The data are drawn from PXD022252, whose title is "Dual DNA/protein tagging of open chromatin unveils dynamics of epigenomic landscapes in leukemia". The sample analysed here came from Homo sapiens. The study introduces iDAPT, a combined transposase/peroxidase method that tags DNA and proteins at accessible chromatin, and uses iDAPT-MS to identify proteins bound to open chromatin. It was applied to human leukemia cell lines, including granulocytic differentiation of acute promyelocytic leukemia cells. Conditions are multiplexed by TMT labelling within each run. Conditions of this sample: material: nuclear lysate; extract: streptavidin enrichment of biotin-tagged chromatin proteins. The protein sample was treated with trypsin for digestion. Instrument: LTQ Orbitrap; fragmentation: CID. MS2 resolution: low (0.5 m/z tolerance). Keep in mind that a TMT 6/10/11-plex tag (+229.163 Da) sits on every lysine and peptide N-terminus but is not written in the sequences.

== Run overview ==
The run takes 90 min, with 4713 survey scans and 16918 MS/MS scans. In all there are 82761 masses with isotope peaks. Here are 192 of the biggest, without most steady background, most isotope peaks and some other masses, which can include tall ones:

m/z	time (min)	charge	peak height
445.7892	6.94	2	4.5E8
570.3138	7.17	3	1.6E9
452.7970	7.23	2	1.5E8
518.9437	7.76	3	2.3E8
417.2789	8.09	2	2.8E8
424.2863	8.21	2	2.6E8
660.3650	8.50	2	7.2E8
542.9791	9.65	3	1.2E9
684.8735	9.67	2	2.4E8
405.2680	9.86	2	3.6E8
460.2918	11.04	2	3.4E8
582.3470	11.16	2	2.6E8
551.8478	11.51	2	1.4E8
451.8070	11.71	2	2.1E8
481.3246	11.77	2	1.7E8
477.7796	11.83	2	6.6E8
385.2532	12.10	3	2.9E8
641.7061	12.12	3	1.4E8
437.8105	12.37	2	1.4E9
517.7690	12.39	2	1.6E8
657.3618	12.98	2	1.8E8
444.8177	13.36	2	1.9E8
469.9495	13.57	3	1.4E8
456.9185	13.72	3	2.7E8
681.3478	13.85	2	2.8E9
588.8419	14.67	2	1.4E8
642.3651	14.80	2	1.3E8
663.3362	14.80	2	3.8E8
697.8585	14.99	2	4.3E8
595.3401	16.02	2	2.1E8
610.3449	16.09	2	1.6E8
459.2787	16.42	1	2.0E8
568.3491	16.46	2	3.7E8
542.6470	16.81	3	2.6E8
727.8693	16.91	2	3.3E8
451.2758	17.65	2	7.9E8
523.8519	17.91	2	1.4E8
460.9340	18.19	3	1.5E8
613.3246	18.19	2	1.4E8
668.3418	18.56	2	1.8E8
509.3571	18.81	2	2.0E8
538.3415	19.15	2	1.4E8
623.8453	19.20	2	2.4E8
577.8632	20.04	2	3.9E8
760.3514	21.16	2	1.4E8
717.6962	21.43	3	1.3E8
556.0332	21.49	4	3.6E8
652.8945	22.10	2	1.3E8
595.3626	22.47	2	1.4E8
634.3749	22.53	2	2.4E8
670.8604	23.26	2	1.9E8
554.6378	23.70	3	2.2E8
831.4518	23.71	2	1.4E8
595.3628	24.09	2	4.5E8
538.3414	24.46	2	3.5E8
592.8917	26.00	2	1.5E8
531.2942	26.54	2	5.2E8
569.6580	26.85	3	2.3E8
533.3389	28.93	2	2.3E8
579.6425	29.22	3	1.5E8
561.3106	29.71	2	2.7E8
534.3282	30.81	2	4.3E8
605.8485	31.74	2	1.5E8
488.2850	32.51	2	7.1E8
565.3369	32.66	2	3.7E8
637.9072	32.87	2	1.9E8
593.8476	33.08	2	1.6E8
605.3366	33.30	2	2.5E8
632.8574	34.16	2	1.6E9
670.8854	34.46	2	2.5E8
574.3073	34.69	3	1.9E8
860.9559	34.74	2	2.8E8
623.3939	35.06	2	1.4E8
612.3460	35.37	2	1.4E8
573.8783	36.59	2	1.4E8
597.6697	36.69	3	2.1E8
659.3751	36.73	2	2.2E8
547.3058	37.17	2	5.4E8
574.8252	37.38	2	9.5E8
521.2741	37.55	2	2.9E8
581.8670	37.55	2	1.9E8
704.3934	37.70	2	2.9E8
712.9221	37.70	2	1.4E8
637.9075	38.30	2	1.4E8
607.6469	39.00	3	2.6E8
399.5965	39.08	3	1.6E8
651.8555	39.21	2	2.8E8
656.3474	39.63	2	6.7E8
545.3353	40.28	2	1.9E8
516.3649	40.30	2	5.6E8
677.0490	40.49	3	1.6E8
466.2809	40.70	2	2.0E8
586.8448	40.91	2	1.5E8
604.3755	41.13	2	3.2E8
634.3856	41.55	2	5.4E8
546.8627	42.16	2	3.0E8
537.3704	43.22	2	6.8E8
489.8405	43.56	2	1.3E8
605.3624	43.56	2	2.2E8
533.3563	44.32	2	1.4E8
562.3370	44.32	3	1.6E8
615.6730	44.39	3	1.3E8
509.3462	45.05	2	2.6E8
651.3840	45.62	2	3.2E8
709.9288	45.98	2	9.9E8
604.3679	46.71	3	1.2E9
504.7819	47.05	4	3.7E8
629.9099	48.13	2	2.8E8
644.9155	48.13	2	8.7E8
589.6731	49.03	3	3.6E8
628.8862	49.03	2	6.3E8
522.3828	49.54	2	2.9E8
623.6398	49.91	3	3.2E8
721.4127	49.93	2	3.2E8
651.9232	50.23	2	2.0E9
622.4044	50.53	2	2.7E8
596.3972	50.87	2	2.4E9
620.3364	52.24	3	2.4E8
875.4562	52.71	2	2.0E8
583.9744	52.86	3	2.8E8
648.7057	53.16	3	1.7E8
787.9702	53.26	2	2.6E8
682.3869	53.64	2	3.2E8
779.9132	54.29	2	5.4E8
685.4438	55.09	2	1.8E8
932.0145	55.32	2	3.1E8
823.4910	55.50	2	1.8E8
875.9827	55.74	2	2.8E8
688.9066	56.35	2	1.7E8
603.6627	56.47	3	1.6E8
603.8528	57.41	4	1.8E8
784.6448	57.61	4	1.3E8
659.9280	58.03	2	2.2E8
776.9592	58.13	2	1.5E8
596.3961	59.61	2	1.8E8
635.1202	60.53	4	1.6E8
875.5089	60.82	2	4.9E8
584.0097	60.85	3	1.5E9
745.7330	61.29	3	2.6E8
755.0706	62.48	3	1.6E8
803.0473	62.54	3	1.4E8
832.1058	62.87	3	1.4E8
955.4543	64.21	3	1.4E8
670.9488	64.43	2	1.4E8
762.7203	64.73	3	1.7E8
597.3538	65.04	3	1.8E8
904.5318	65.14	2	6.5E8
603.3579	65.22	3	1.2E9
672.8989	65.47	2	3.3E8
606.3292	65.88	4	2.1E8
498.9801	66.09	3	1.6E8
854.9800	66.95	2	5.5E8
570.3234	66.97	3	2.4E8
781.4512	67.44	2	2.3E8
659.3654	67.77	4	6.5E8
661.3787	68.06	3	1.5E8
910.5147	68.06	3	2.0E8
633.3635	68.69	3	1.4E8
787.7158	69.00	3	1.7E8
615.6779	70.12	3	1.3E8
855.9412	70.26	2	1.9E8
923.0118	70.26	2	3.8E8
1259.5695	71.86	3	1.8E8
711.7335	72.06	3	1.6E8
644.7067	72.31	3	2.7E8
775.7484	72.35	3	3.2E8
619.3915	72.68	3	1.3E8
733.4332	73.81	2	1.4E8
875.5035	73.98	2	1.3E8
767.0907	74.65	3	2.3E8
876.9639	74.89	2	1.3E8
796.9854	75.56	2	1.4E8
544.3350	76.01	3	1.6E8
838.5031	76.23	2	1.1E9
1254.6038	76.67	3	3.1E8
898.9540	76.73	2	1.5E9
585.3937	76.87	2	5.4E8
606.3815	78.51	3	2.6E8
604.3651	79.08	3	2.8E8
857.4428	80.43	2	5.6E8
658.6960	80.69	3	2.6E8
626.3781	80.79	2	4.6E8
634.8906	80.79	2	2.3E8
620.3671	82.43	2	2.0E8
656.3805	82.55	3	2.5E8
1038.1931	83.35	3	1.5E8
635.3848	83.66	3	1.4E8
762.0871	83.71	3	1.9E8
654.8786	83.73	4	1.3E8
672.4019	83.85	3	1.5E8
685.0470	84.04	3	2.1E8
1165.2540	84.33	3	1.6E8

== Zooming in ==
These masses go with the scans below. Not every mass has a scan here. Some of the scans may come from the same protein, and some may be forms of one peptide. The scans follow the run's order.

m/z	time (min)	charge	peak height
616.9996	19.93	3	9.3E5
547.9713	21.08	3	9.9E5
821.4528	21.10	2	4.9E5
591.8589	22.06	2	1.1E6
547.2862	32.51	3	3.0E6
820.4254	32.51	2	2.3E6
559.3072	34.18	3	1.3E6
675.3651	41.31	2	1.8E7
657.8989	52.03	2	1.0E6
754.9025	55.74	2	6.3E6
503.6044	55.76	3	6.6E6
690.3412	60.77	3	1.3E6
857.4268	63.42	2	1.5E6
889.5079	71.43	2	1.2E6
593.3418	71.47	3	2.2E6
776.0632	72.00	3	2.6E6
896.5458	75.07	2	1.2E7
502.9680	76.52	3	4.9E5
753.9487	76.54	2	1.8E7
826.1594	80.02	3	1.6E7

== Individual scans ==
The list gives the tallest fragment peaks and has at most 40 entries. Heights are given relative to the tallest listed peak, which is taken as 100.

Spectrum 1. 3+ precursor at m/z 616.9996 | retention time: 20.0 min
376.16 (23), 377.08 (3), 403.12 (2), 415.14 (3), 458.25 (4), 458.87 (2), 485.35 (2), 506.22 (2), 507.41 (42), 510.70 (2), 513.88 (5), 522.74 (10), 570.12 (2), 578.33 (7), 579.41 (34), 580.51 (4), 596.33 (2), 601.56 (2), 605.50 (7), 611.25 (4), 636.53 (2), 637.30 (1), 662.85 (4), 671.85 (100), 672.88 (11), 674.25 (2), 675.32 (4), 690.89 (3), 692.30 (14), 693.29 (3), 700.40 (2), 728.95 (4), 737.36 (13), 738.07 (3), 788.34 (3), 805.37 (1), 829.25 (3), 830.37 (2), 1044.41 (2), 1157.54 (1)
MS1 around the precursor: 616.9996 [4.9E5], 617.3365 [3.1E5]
Shortlist: {"GPTSQESQLNAMK": "99%"}
Protein: Integrator complex subunit 12 (INTS12, Q96CB8)
Peak identities:
  376.16 y1+
  507.41 y2+
  578.33 y3+
  692.30 y4+
  829.25 b6+
  415.14 b6++
  1044.41 b8+
  522.74 b8++
  1157.54 b9+
  579.41 b9++
  636.53 b10++
  671.85 b11++
  737.36 b12++
  675.32 y4-NH3+
  788.34 y5-NH3+
  513.88 b8-H2O++
  570.12 b9-H2O++
  662.85 b11-H2O++
  611.25 parent-H2O+++
  377.08 y1+ isotope
  693.29 y4+ isotope
  830.37 b6+ isotope

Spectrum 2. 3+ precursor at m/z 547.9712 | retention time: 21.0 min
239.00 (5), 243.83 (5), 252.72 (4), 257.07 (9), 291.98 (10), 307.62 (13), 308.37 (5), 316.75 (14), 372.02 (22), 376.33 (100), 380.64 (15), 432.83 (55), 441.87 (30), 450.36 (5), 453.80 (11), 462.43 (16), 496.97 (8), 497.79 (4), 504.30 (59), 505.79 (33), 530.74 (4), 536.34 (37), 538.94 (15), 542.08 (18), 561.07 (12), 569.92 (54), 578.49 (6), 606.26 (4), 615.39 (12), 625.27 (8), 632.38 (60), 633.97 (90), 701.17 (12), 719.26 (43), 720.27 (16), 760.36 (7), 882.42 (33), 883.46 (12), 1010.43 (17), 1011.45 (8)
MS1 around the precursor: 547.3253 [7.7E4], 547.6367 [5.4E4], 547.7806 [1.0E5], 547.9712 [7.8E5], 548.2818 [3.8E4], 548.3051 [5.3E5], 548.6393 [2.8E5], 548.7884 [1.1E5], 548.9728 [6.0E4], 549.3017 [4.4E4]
Shortlist: {"SIMASYQQQK": "99%"}
Protein: Elongator complex protein 1 (ELP1, O95163)
Peak identities:
  376.33 y1+
  504.30 y2+
  252.72 y2++
  632.38 y3+
  760.36 y4+
  380.64 y4++
  462.43 y5++
  719.26 b5+
  882.42 b6+
  441.87 b6++
  569.92 b8++
  633.97 b9++
  615.39 y3-NH3+
  432.83 b6-H2O++
  316.75 y3++ or b4++
  505.79 y6++ or b7++
  561.07 b8-H2O++ or b3+
  1010.43 b7+ or y6+
  542.08 parent-H2O+++
  720.27 b5+ isotope
  883.46 b6+ isotope

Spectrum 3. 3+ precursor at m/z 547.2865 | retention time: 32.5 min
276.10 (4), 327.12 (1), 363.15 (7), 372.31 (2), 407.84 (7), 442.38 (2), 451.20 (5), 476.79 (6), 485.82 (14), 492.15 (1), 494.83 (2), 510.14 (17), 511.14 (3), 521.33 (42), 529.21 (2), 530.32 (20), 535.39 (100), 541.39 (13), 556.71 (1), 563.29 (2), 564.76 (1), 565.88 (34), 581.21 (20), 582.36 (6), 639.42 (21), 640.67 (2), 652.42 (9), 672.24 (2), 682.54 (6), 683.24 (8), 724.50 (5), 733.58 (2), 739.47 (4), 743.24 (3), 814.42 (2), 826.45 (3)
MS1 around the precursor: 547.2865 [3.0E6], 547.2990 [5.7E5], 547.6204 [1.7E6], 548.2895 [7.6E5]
Shortlist: {"EELAAASSAAFSTR": "99%"}
Protein: Serine/threonine-protein kinase N1 (PKN1, Q16512)
Peak identities:
  276.10 y2+
  363.15 y3+
  510.14 y4+
  581.21 y5+
  652.42 y6+
  739.47 y7+
  826.45 y8+
  743.24 b5+
  451.20 b7++
  494.83 b8++
  530.32 b9++
  565.88 b10++
  639.42 b11++
  683.24 b12++
  442.38 b7-H2O++
  485.82 b8-H2O++
  521.33 b9-H2O++
  724.50 b13-H2O++
  541.39 parent-H2O+++
  511.14 y4+ isotope
  582.36 y5+ isotope

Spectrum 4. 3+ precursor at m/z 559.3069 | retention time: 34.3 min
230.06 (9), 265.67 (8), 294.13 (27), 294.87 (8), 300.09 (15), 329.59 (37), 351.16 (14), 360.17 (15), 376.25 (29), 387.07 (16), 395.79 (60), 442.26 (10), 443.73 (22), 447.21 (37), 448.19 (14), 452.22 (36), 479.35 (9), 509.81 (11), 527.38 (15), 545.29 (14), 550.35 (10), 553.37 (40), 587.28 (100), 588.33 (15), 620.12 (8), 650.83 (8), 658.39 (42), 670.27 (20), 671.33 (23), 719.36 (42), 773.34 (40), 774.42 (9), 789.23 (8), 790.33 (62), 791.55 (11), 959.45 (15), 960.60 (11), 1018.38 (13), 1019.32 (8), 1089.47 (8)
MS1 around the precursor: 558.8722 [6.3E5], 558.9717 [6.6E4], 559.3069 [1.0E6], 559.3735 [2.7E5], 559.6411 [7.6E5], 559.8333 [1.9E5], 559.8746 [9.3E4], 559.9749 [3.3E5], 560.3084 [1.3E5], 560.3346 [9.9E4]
Shortlist: {"DMGSVALDAGT[-18.0106]AK": "90%"}
Protein: GPN-loop GTPase 1 (GPN1, Q9HCN4)
Peak identities:
  376.25 y1+
  447.21 y2+
  265.67 y3++
  587.28 y4+
  294.13 y4++
  658.39 y5+
  329.59 y5++
  773.34 y6+
  443.73 y7++
  479.35 y8++
  620.12 b4+
  719.36 b5+
  360.17 b5++
  790.33 b6+
  395.79 b6++
  452.22 b7++
  1018.38 b8+
  509.81 b8++
  1089.47 b9+
  545.29 b9++
  650.83 b12++
  553.37 parent-H2O+++
  588.33 y4+ isotope
  774.42 y6+ isotope
  1019.32 b8+ isotope

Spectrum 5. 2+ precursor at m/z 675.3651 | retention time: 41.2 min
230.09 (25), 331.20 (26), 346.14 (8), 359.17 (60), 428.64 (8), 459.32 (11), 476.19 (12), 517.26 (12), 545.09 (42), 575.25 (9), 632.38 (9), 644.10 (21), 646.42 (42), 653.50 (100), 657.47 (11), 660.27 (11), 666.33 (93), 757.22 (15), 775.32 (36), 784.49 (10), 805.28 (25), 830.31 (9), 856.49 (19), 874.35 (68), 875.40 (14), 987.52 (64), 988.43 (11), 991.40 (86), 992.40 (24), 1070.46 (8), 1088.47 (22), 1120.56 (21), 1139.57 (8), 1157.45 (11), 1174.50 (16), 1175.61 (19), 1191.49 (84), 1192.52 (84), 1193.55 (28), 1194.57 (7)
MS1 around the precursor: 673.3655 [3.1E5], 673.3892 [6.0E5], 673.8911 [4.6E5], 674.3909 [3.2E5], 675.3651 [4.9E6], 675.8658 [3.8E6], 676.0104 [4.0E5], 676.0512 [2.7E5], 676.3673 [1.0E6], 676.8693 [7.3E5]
Shortlist: {"EWETVLTSR": "99%"}
Protein: Protein HIRA (HIRA, P54198)
Peak identities:
  476.19 y4+
  575.25 y5+
  805.28 y7+
  991.40 y8+
  359.17 b1+
  545.09 b2+
  775.32 b4+
  874.35 b5+
  987.52 b6+
  1088.47 b7+
  1175.61 b8+
  346.14 y3-NH3+
  757.22 b4-H2O+
  1070.46 b7-H2O+
  1157.45 b8-H2O+
  331.20 a1+
  517.26 a2+
  646.42 a3+
  666.33 parent-H2O++
  875.40 b5+ isotope
  988.43 b6+ isotope
  992.40 y8+ isotope

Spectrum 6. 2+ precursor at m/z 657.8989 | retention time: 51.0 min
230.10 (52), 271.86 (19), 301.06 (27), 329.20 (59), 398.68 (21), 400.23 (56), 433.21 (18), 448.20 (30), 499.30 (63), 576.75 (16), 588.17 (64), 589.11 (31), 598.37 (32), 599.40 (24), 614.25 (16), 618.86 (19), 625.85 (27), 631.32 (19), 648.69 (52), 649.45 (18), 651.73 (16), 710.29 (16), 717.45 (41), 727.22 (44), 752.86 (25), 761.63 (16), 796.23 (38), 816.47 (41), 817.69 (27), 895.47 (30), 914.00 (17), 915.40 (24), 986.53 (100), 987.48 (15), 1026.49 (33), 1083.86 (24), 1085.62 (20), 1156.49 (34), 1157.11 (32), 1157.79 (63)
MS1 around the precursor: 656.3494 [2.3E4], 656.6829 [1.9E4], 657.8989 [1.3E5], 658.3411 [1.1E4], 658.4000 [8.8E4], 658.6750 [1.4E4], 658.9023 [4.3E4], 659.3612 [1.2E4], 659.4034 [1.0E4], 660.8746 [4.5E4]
Shortlist: {"VAVVESVIGGR": "99%"}
Protein: MBT domain-containing protein 1 (MBTD1, Q05BQ5)
Peak identities:
  588.17 y6+
  717.45 y7+
  816.47 y8+
  915.40 y9+
  986.53 y10+
  329.20 b1+
  400.23 b2+
  499.30 b3+
  598.37 b4+
  727.22 b5+
  1026.49 b8+
  1083.86 b9+
  895.47 b7-H2O+
  301.06 a1+
  648.69 parent-H2O++
  589.11 y6+ isotope
  987.48 y10+ isotope

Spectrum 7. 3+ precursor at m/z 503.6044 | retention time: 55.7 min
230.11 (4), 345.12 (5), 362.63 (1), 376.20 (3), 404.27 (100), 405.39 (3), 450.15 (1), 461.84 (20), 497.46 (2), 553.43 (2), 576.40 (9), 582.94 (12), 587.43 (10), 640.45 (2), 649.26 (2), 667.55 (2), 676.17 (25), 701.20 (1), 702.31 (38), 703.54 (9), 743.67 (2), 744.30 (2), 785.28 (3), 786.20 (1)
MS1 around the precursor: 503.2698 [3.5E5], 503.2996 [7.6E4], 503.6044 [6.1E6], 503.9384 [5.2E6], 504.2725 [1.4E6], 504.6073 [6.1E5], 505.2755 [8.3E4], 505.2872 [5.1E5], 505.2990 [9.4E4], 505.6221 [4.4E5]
Shortlist: {"DIEDVFYK, carrying a sodium ion in place of a proton (+21.982 Da) at an undetermined site": "90%"}
Protein: Serine/arginine-rich splicing factor 1 (SRSF1, Q07955)
Peak identities:
  376.20 y1+
  785.28 y4+
  461.84 y5++
  582.94 y7++
  345.12 b1+
  587.43 b3+
  786.20 y4+ isotope

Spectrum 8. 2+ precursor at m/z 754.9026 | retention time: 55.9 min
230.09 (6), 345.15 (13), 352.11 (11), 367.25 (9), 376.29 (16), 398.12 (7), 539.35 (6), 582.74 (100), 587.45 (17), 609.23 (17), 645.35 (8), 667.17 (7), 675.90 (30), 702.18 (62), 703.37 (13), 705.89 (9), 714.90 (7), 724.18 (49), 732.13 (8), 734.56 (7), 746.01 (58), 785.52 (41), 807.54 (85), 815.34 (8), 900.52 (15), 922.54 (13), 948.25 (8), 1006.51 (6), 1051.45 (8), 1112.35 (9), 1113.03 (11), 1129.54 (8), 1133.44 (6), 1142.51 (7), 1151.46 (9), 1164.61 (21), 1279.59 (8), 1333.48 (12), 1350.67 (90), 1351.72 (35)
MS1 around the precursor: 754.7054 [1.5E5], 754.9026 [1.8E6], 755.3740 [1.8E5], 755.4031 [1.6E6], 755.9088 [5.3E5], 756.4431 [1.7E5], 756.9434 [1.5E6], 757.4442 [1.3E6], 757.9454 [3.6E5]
Same neutral mass as scan 7, at another charge and at about the same time. A modification may sit on another residue here, which would move the fragments between the two sites. Shared peaks include that scan's b1+, y1+, y4+ and y7++.
Shortlist: {"DIEDVFYK, carrying a sodium ion in place of a proton (+21.982 Da) at an undetermined site": "90%"}
Protein: Serine/arginine-rich splicing factor 1 (SRSF1, Q07955)
Peak identities:
  376.29 y1+
  539.35 y2+
  785.52 y4+
  900.52 y5+
  1051.45 y6+
  1164.61 y7+
  582.74 y7++
  345.15 b1+
  609.23 b3+
  724.18 b4+
  1133.44 b7+
  746.01 parent-H2O++

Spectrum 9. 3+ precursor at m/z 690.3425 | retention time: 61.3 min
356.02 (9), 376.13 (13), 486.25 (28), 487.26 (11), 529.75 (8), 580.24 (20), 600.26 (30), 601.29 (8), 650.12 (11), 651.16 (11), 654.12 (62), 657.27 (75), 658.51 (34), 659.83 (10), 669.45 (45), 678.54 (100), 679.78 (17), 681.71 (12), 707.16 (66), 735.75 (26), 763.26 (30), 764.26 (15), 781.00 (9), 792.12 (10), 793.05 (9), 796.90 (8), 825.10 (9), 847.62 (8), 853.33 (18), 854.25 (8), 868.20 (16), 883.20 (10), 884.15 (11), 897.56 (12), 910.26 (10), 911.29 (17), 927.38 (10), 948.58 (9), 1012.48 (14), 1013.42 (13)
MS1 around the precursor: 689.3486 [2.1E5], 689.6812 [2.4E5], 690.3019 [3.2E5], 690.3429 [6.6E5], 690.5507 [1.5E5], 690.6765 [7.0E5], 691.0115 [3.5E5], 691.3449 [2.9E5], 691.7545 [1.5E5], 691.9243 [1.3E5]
Shortlist: {"VNDVPEEFM[+15.9949]YNPLTR": "99%"}
Protein: Protein transport protein Sec24B (SEC24B, O95487)
Peak identities:
  486.25 y4+
  600.26 y5+
  763.26 y6+
  910.26 y7+
  529.75 y8++
  707.16 y11++
  657.27 b4+
  1012.48 b7+
  580.24 b8++
  654.12 b9++
  735.75 b10++
  897.56 b13++
  487.26 y4+ isotope
  601.29 y5+ isotope
  764.26 y6+ isotope

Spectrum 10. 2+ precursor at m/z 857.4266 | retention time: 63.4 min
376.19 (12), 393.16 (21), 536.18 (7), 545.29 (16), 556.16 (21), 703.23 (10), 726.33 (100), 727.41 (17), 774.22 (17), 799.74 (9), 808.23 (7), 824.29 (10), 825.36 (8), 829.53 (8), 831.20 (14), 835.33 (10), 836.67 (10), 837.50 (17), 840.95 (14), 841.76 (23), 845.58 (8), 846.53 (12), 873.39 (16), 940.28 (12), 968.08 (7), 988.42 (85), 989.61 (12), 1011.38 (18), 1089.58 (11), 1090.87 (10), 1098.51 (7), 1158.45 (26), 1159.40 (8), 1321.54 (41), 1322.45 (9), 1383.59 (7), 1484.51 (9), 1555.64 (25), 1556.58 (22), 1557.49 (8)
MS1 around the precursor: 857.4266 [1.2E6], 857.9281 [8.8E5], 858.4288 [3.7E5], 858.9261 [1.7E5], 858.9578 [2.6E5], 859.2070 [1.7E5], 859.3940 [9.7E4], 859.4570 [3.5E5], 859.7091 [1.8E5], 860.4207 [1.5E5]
Shortlist: {"YYFAVDTMYVGR": "99%"}
Protein: Protein YIF1B (YIF1B, Q5BJH7)
Peak identities:
  726.33 y6+
  940.28 y8+
  1011.38 y9+
  1158.45 y10+
  1321.54 y11+
  393.16 b1+
  556.16 b2+
  703.23 b3+
  774.22 b4+
  873.39 b5+
  988.42 b6+
  1089.58 b7+
  1383.59 b9+
  824.29 y7-NH3+
  845.58 a5+
  727.41 y6+ isotope
  989.61 b6+ isotope
  1159.40 y10+ isotope
  1322.45 y11+ isotope

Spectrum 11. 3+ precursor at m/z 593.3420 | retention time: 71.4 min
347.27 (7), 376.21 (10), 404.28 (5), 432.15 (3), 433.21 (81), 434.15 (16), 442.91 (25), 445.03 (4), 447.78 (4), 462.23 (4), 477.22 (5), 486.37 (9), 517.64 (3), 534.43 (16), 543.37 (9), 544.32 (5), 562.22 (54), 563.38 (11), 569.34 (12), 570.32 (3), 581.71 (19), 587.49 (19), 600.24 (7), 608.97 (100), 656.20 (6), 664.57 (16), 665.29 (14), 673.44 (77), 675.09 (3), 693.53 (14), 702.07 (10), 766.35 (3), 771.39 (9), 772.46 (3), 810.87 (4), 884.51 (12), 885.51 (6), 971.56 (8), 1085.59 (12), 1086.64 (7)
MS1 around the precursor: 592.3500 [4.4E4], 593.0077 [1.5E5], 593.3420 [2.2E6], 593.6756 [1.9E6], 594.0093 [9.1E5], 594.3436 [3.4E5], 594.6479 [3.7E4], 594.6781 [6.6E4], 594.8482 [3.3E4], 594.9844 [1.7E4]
Shortlist: {"LLISDLSNMEGK": "99%"}
Protein: Nardilysin (NRDC, O43847)
Peak identities:
  376.21 y1+
  433.21 y2+
  562.22 y3+
  347.27 y4++
  404.28 y5++
  447.78 y6++
  569.34 b3+
  771.39 b5+
  884.51 b6+
  442.91 b6++
  971.56 b7+
  486.37 b7++
  1085.59 b8+
  543.37 b8++
  608.97 b9++
  673.44 b10++
  702.07 b11++
  477.22 b7-H2O++
  534.43 b8-H2O++
  664.57 b10-H2O++
  587.49 parent-H2O+++
  434.15 y2+ isotope
  563.38 y3+ isotope
  570.32 b3+ isotope
  772.46 b5+ isotope
  885.51 b6+ isotope
  1086.64 b8+ isotope

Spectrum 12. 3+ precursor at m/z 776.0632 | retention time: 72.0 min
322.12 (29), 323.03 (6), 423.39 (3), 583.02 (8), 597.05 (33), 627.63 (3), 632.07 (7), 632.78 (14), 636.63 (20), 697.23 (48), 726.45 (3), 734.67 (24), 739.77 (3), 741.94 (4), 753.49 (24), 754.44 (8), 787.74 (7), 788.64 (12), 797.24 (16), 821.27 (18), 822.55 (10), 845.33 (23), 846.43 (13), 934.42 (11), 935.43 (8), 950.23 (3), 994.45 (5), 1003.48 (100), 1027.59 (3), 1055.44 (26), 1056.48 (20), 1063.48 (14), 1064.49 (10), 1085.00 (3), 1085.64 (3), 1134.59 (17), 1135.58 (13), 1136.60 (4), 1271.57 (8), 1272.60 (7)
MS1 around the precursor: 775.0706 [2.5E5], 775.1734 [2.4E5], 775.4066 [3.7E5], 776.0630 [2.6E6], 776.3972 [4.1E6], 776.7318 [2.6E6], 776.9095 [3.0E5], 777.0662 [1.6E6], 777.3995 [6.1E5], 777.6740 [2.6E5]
Shortlist: {"WFN[-17.0265]GQPIHAELSPVTDFR": "55%", "WFNGQ[-17.0265]PIHAELSPVTDFR": "20%"}
Protein: Splicing factor U2AF 35 kDa subunit (U2AF1, Q01081), if the peptide is right
Peak identities (best match):
  322.12 y2+
  821.27 y7+
  934.42 y8+
  1063.48 y9+
  1134.59 y10+
  1271.57 y11+
  636.63 y11++
  1055.44 b7+
  597.05 b8++
  632.78 b9++
  697.23 b10++
  753.49 b11++
  1003.48 b16++
  787.74 b12-H2O++
  845.33 b5+ or b13++
  1056.48 b7+ isotope
  1064.49 y9+ isotope
  1135.58 y10+ isotope
  1272.60 y11+ isotope

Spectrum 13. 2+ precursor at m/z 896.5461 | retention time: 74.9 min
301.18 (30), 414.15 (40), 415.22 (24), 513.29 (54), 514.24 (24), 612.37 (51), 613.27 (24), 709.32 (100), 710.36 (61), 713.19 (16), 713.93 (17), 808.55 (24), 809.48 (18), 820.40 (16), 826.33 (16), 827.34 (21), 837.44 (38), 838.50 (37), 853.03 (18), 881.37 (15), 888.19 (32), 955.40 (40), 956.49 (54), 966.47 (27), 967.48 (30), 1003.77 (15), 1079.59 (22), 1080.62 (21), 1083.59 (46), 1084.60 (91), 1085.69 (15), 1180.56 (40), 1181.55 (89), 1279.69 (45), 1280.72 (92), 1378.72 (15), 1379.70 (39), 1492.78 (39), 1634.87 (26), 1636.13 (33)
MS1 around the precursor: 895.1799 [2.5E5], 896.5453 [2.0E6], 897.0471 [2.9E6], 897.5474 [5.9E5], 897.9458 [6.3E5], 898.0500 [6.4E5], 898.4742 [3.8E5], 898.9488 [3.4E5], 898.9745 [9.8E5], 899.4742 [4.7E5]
Shortlist: {"ALVVTLEQPPNLLR": "99%"}
Protein: Eukaryotic translation initiation factor 4 gamma 1 (EIF4G1, Q04637)
Peak identities:
  709.32 y6+
  837.44 y7+
  966.47 y8+
  1079.59 y9+
  1180.56 y10+
  1279.69 y11+
  1378.72 y12+
  301.18 b1+
  414.15 b2+
  513.29 b3+
  826.33 b6+
  955.40 b7+
  1083.59 b8+
  820.40 y7-NH3+
  808.55 b6-H2O+
  612.37 b4+ or y5+
  514.24 b3+ isotope
  710.36 y6+ isotope

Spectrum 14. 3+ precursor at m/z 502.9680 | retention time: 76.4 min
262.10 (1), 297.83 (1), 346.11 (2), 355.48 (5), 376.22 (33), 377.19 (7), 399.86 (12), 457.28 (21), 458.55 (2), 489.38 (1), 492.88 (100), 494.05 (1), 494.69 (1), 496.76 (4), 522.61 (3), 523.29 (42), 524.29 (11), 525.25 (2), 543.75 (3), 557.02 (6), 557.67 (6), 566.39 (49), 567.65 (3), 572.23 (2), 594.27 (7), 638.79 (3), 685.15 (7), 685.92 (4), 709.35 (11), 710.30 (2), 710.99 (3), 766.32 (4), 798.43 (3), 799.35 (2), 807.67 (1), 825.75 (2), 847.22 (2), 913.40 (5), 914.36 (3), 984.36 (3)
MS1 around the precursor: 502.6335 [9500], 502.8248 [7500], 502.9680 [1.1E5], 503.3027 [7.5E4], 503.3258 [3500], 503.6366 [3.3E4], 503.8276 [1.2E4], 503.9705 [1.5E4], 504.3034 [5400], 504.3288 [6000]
Shortlist: {"AVGDLLDAFK": "99%"}
Protein: Eukaryotic translation initiation factor 4 gamma 1 (EIF4G1, Q04637)
Peak identities:
  376.22 y1+
  523.29 y2+
  594.27 y3+
  709.35 y4+
  572.23 b4+
  798.43 b6+
  399.86 b6++
  913.40 b7+
  984.36 b8+
  492.88 b8++
  566.39 b9++
  457.28 b3+ or b7++
  377.19 y1+ isotope
  524.29 y2+ isotope
  710.30 y4+ isotope
  799.35 b6+ isotope
  914.36 b7+ isotope

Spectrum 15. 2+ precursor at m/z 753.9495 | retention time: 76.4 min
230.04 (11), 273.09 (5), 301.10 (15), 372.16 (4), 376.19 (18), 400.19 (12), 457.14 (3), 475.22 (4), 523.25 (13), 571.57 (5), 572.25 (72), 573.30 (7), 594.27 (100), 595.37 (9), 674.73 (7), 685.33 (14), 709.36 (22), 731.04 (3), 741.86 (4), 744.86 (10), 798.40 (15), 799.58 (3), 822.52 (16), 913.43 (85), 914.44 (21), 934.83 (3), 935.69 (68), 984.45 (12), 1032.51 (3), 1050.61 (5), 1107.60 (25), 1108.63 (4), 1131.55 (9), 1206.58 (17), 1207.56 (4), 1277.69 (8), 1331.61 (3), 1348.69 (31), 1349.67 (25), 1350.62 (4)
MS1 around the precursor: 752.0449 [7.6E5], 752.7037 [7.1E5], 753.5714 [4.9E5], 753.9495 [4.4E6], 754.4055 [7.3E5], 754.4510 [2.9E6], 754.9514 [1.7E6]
The same neutral mass as scan 14, at another charge and at about the same time. Recurring here: scan 14's b4+, b6+, b7+, b8+, y1+, y2+, y3+ and y4+.
Shortlist: {"AVGDLLDAFK": "99%"}
Protein: Eukaryotic translation initiation factor 4 gamma 1 (EIF4G1, Q04637)
Peak identities:
  376.19 y1+
  523.25 y2+
  594.27 y3+
  709.36 y4+
  822.52 y5+
  935.69 y6+
  1050.61 y7+
  1107.60 y8+
  1206.58 y9+
  301.10 b1+
  400.19 b2+
  457.14 b3+
  572.25 b4+
  685.33 b5+
  798.40 b6+
  913.43 b7+
  984.45 b8+
  1131.55 b9+
  1032.51 y7-H2O+
  273.09 a1+
  372.16 a2+
  744.86 parent-H2O++
  573.30 b4+ isotope
  595.37 y3+ isotope
  799.58 b6+ isotope
  914.44 b7+ isotope
  1108.63 y8+ isotope
  1207.56 y9+ isotope

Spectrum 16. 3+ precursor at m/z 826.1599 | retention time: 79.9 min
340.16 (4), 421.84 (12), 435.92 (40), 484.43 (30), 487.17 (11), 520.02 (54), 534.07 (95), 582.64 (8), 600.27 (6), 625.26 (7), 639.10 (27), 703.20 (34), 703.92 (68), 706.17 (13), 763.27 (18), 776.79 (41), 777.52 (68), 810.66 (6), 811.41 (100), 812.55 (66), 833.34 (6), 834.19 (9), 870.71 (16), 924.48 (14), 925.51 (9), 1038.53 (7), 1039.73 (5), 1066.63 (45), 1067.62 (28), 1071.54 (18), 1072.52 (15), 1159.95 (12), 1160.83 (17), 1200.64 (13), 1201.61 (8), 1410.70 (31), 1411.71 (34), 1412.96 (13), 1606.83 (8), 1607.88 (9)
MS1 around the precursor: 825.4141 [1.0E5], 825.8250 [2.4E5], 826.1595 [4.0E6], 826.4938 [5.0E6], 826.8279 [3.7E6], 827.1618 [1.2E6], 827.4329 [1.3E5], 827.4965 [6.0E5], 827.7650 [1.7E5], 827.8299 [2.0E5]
Shortlist: {"KGPEPVPLEFIPAQGLLGR": "90%"}
Protein: Nucleolar complex protein 4 homolog (NOC4L, Q9BVI4)
Peak identities:
  811.41 y8+
  924.48 y9+
  1071.54 y10+
  1200.64 y11+
  1410.70 y13+
  706.17 y13++
  1606.83 y15+
  435.92 b4++
  484.43 b5++
  534.07 b6++
  582.64 b7++
  639.10 b8++
  703.92 b9++
  776.79 b10++
  833.34 b11++
  625.26 y6-H2O+
  1038.53 a6+
  1066.63 b6+ or b16++
  812.55 y8+ isotope
  925.51 y9+ isotope
  1072.52 y10+ isotope
  1201.61 y11+ isotope
  1411.71 y13+ isotope
  1607.88 y15+ isotope

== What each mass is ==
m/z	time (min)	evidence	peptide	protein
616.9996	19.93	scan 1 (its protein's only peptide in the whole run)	GPTSQESQLNAMK	INTS12 (rests on one peptide)
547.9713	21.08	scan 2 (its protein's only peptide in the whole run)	SIMASYQQQK	ELP1 (rests on one peptide)
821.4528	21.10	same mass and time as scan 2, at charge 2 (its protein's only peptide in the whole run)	SIMASYQQQK	ELP1 (rests on one peptide)
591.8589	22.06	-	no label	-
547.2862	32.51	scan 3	EELAAASSAAFSTR	PKN1
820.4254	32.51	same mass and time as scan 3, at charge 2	EELAAASSAAFSTR	PKN1
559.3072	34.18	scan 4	DMGSVALDAGT[-18.0106]AK	GPN1
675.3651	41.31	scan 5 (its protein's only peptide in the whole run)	EWETVLTSR	HIRA (rests on one peptide)
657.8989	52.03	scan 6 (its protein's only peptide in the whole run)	VAVVESVIGGR	MBTD1 (rests on one peptide)
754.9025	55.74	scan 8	DIEDVFYK with a sodium ion in place of a proton (+21.982 Da) (unlocalised)	SRSF1
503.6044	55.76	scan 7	DIEDVFYK with a sodium ion in place of a proton (+21.982 Da) (unlocalised)	SRSF1
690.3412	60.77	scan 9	VNDVPEEFM[+15.9949]YNPLTR	SEC24B
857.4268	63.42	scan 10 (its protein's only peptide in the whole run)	YYFAVDTMYVGR	YIF1B (rests on one peptide)
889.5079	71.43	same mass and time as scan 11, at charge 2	LLISDLSNMEGK	NRDC
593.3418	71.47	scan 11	LLISDLSNMEGK	NRDC
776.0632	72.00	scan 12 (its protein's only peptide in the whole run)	WFN[-17.0265]GQPIHAELSPVTDFR (uncertain)	U2AF1, if the peptide is right (rests on one peptide)
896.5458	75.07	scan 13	ALVVTLEQPPNLLR	EIF4G1
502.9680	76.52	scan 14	AVGDLLDAFK	EIF4G1
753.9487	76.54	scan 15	AVGDLLDAFK	EIF4G1
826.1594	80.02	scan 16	KGPEPVPLEFIPAQGLLGR	NOC4L

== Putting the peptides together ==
- Scans 13, 14 and 15: 2 peptides of Eukaryotic translation initiation factor 4 gamma 1 (EIF4G1, Q04637). These scans cover residues 526-535 and 1530-1543 of its 1599 residues.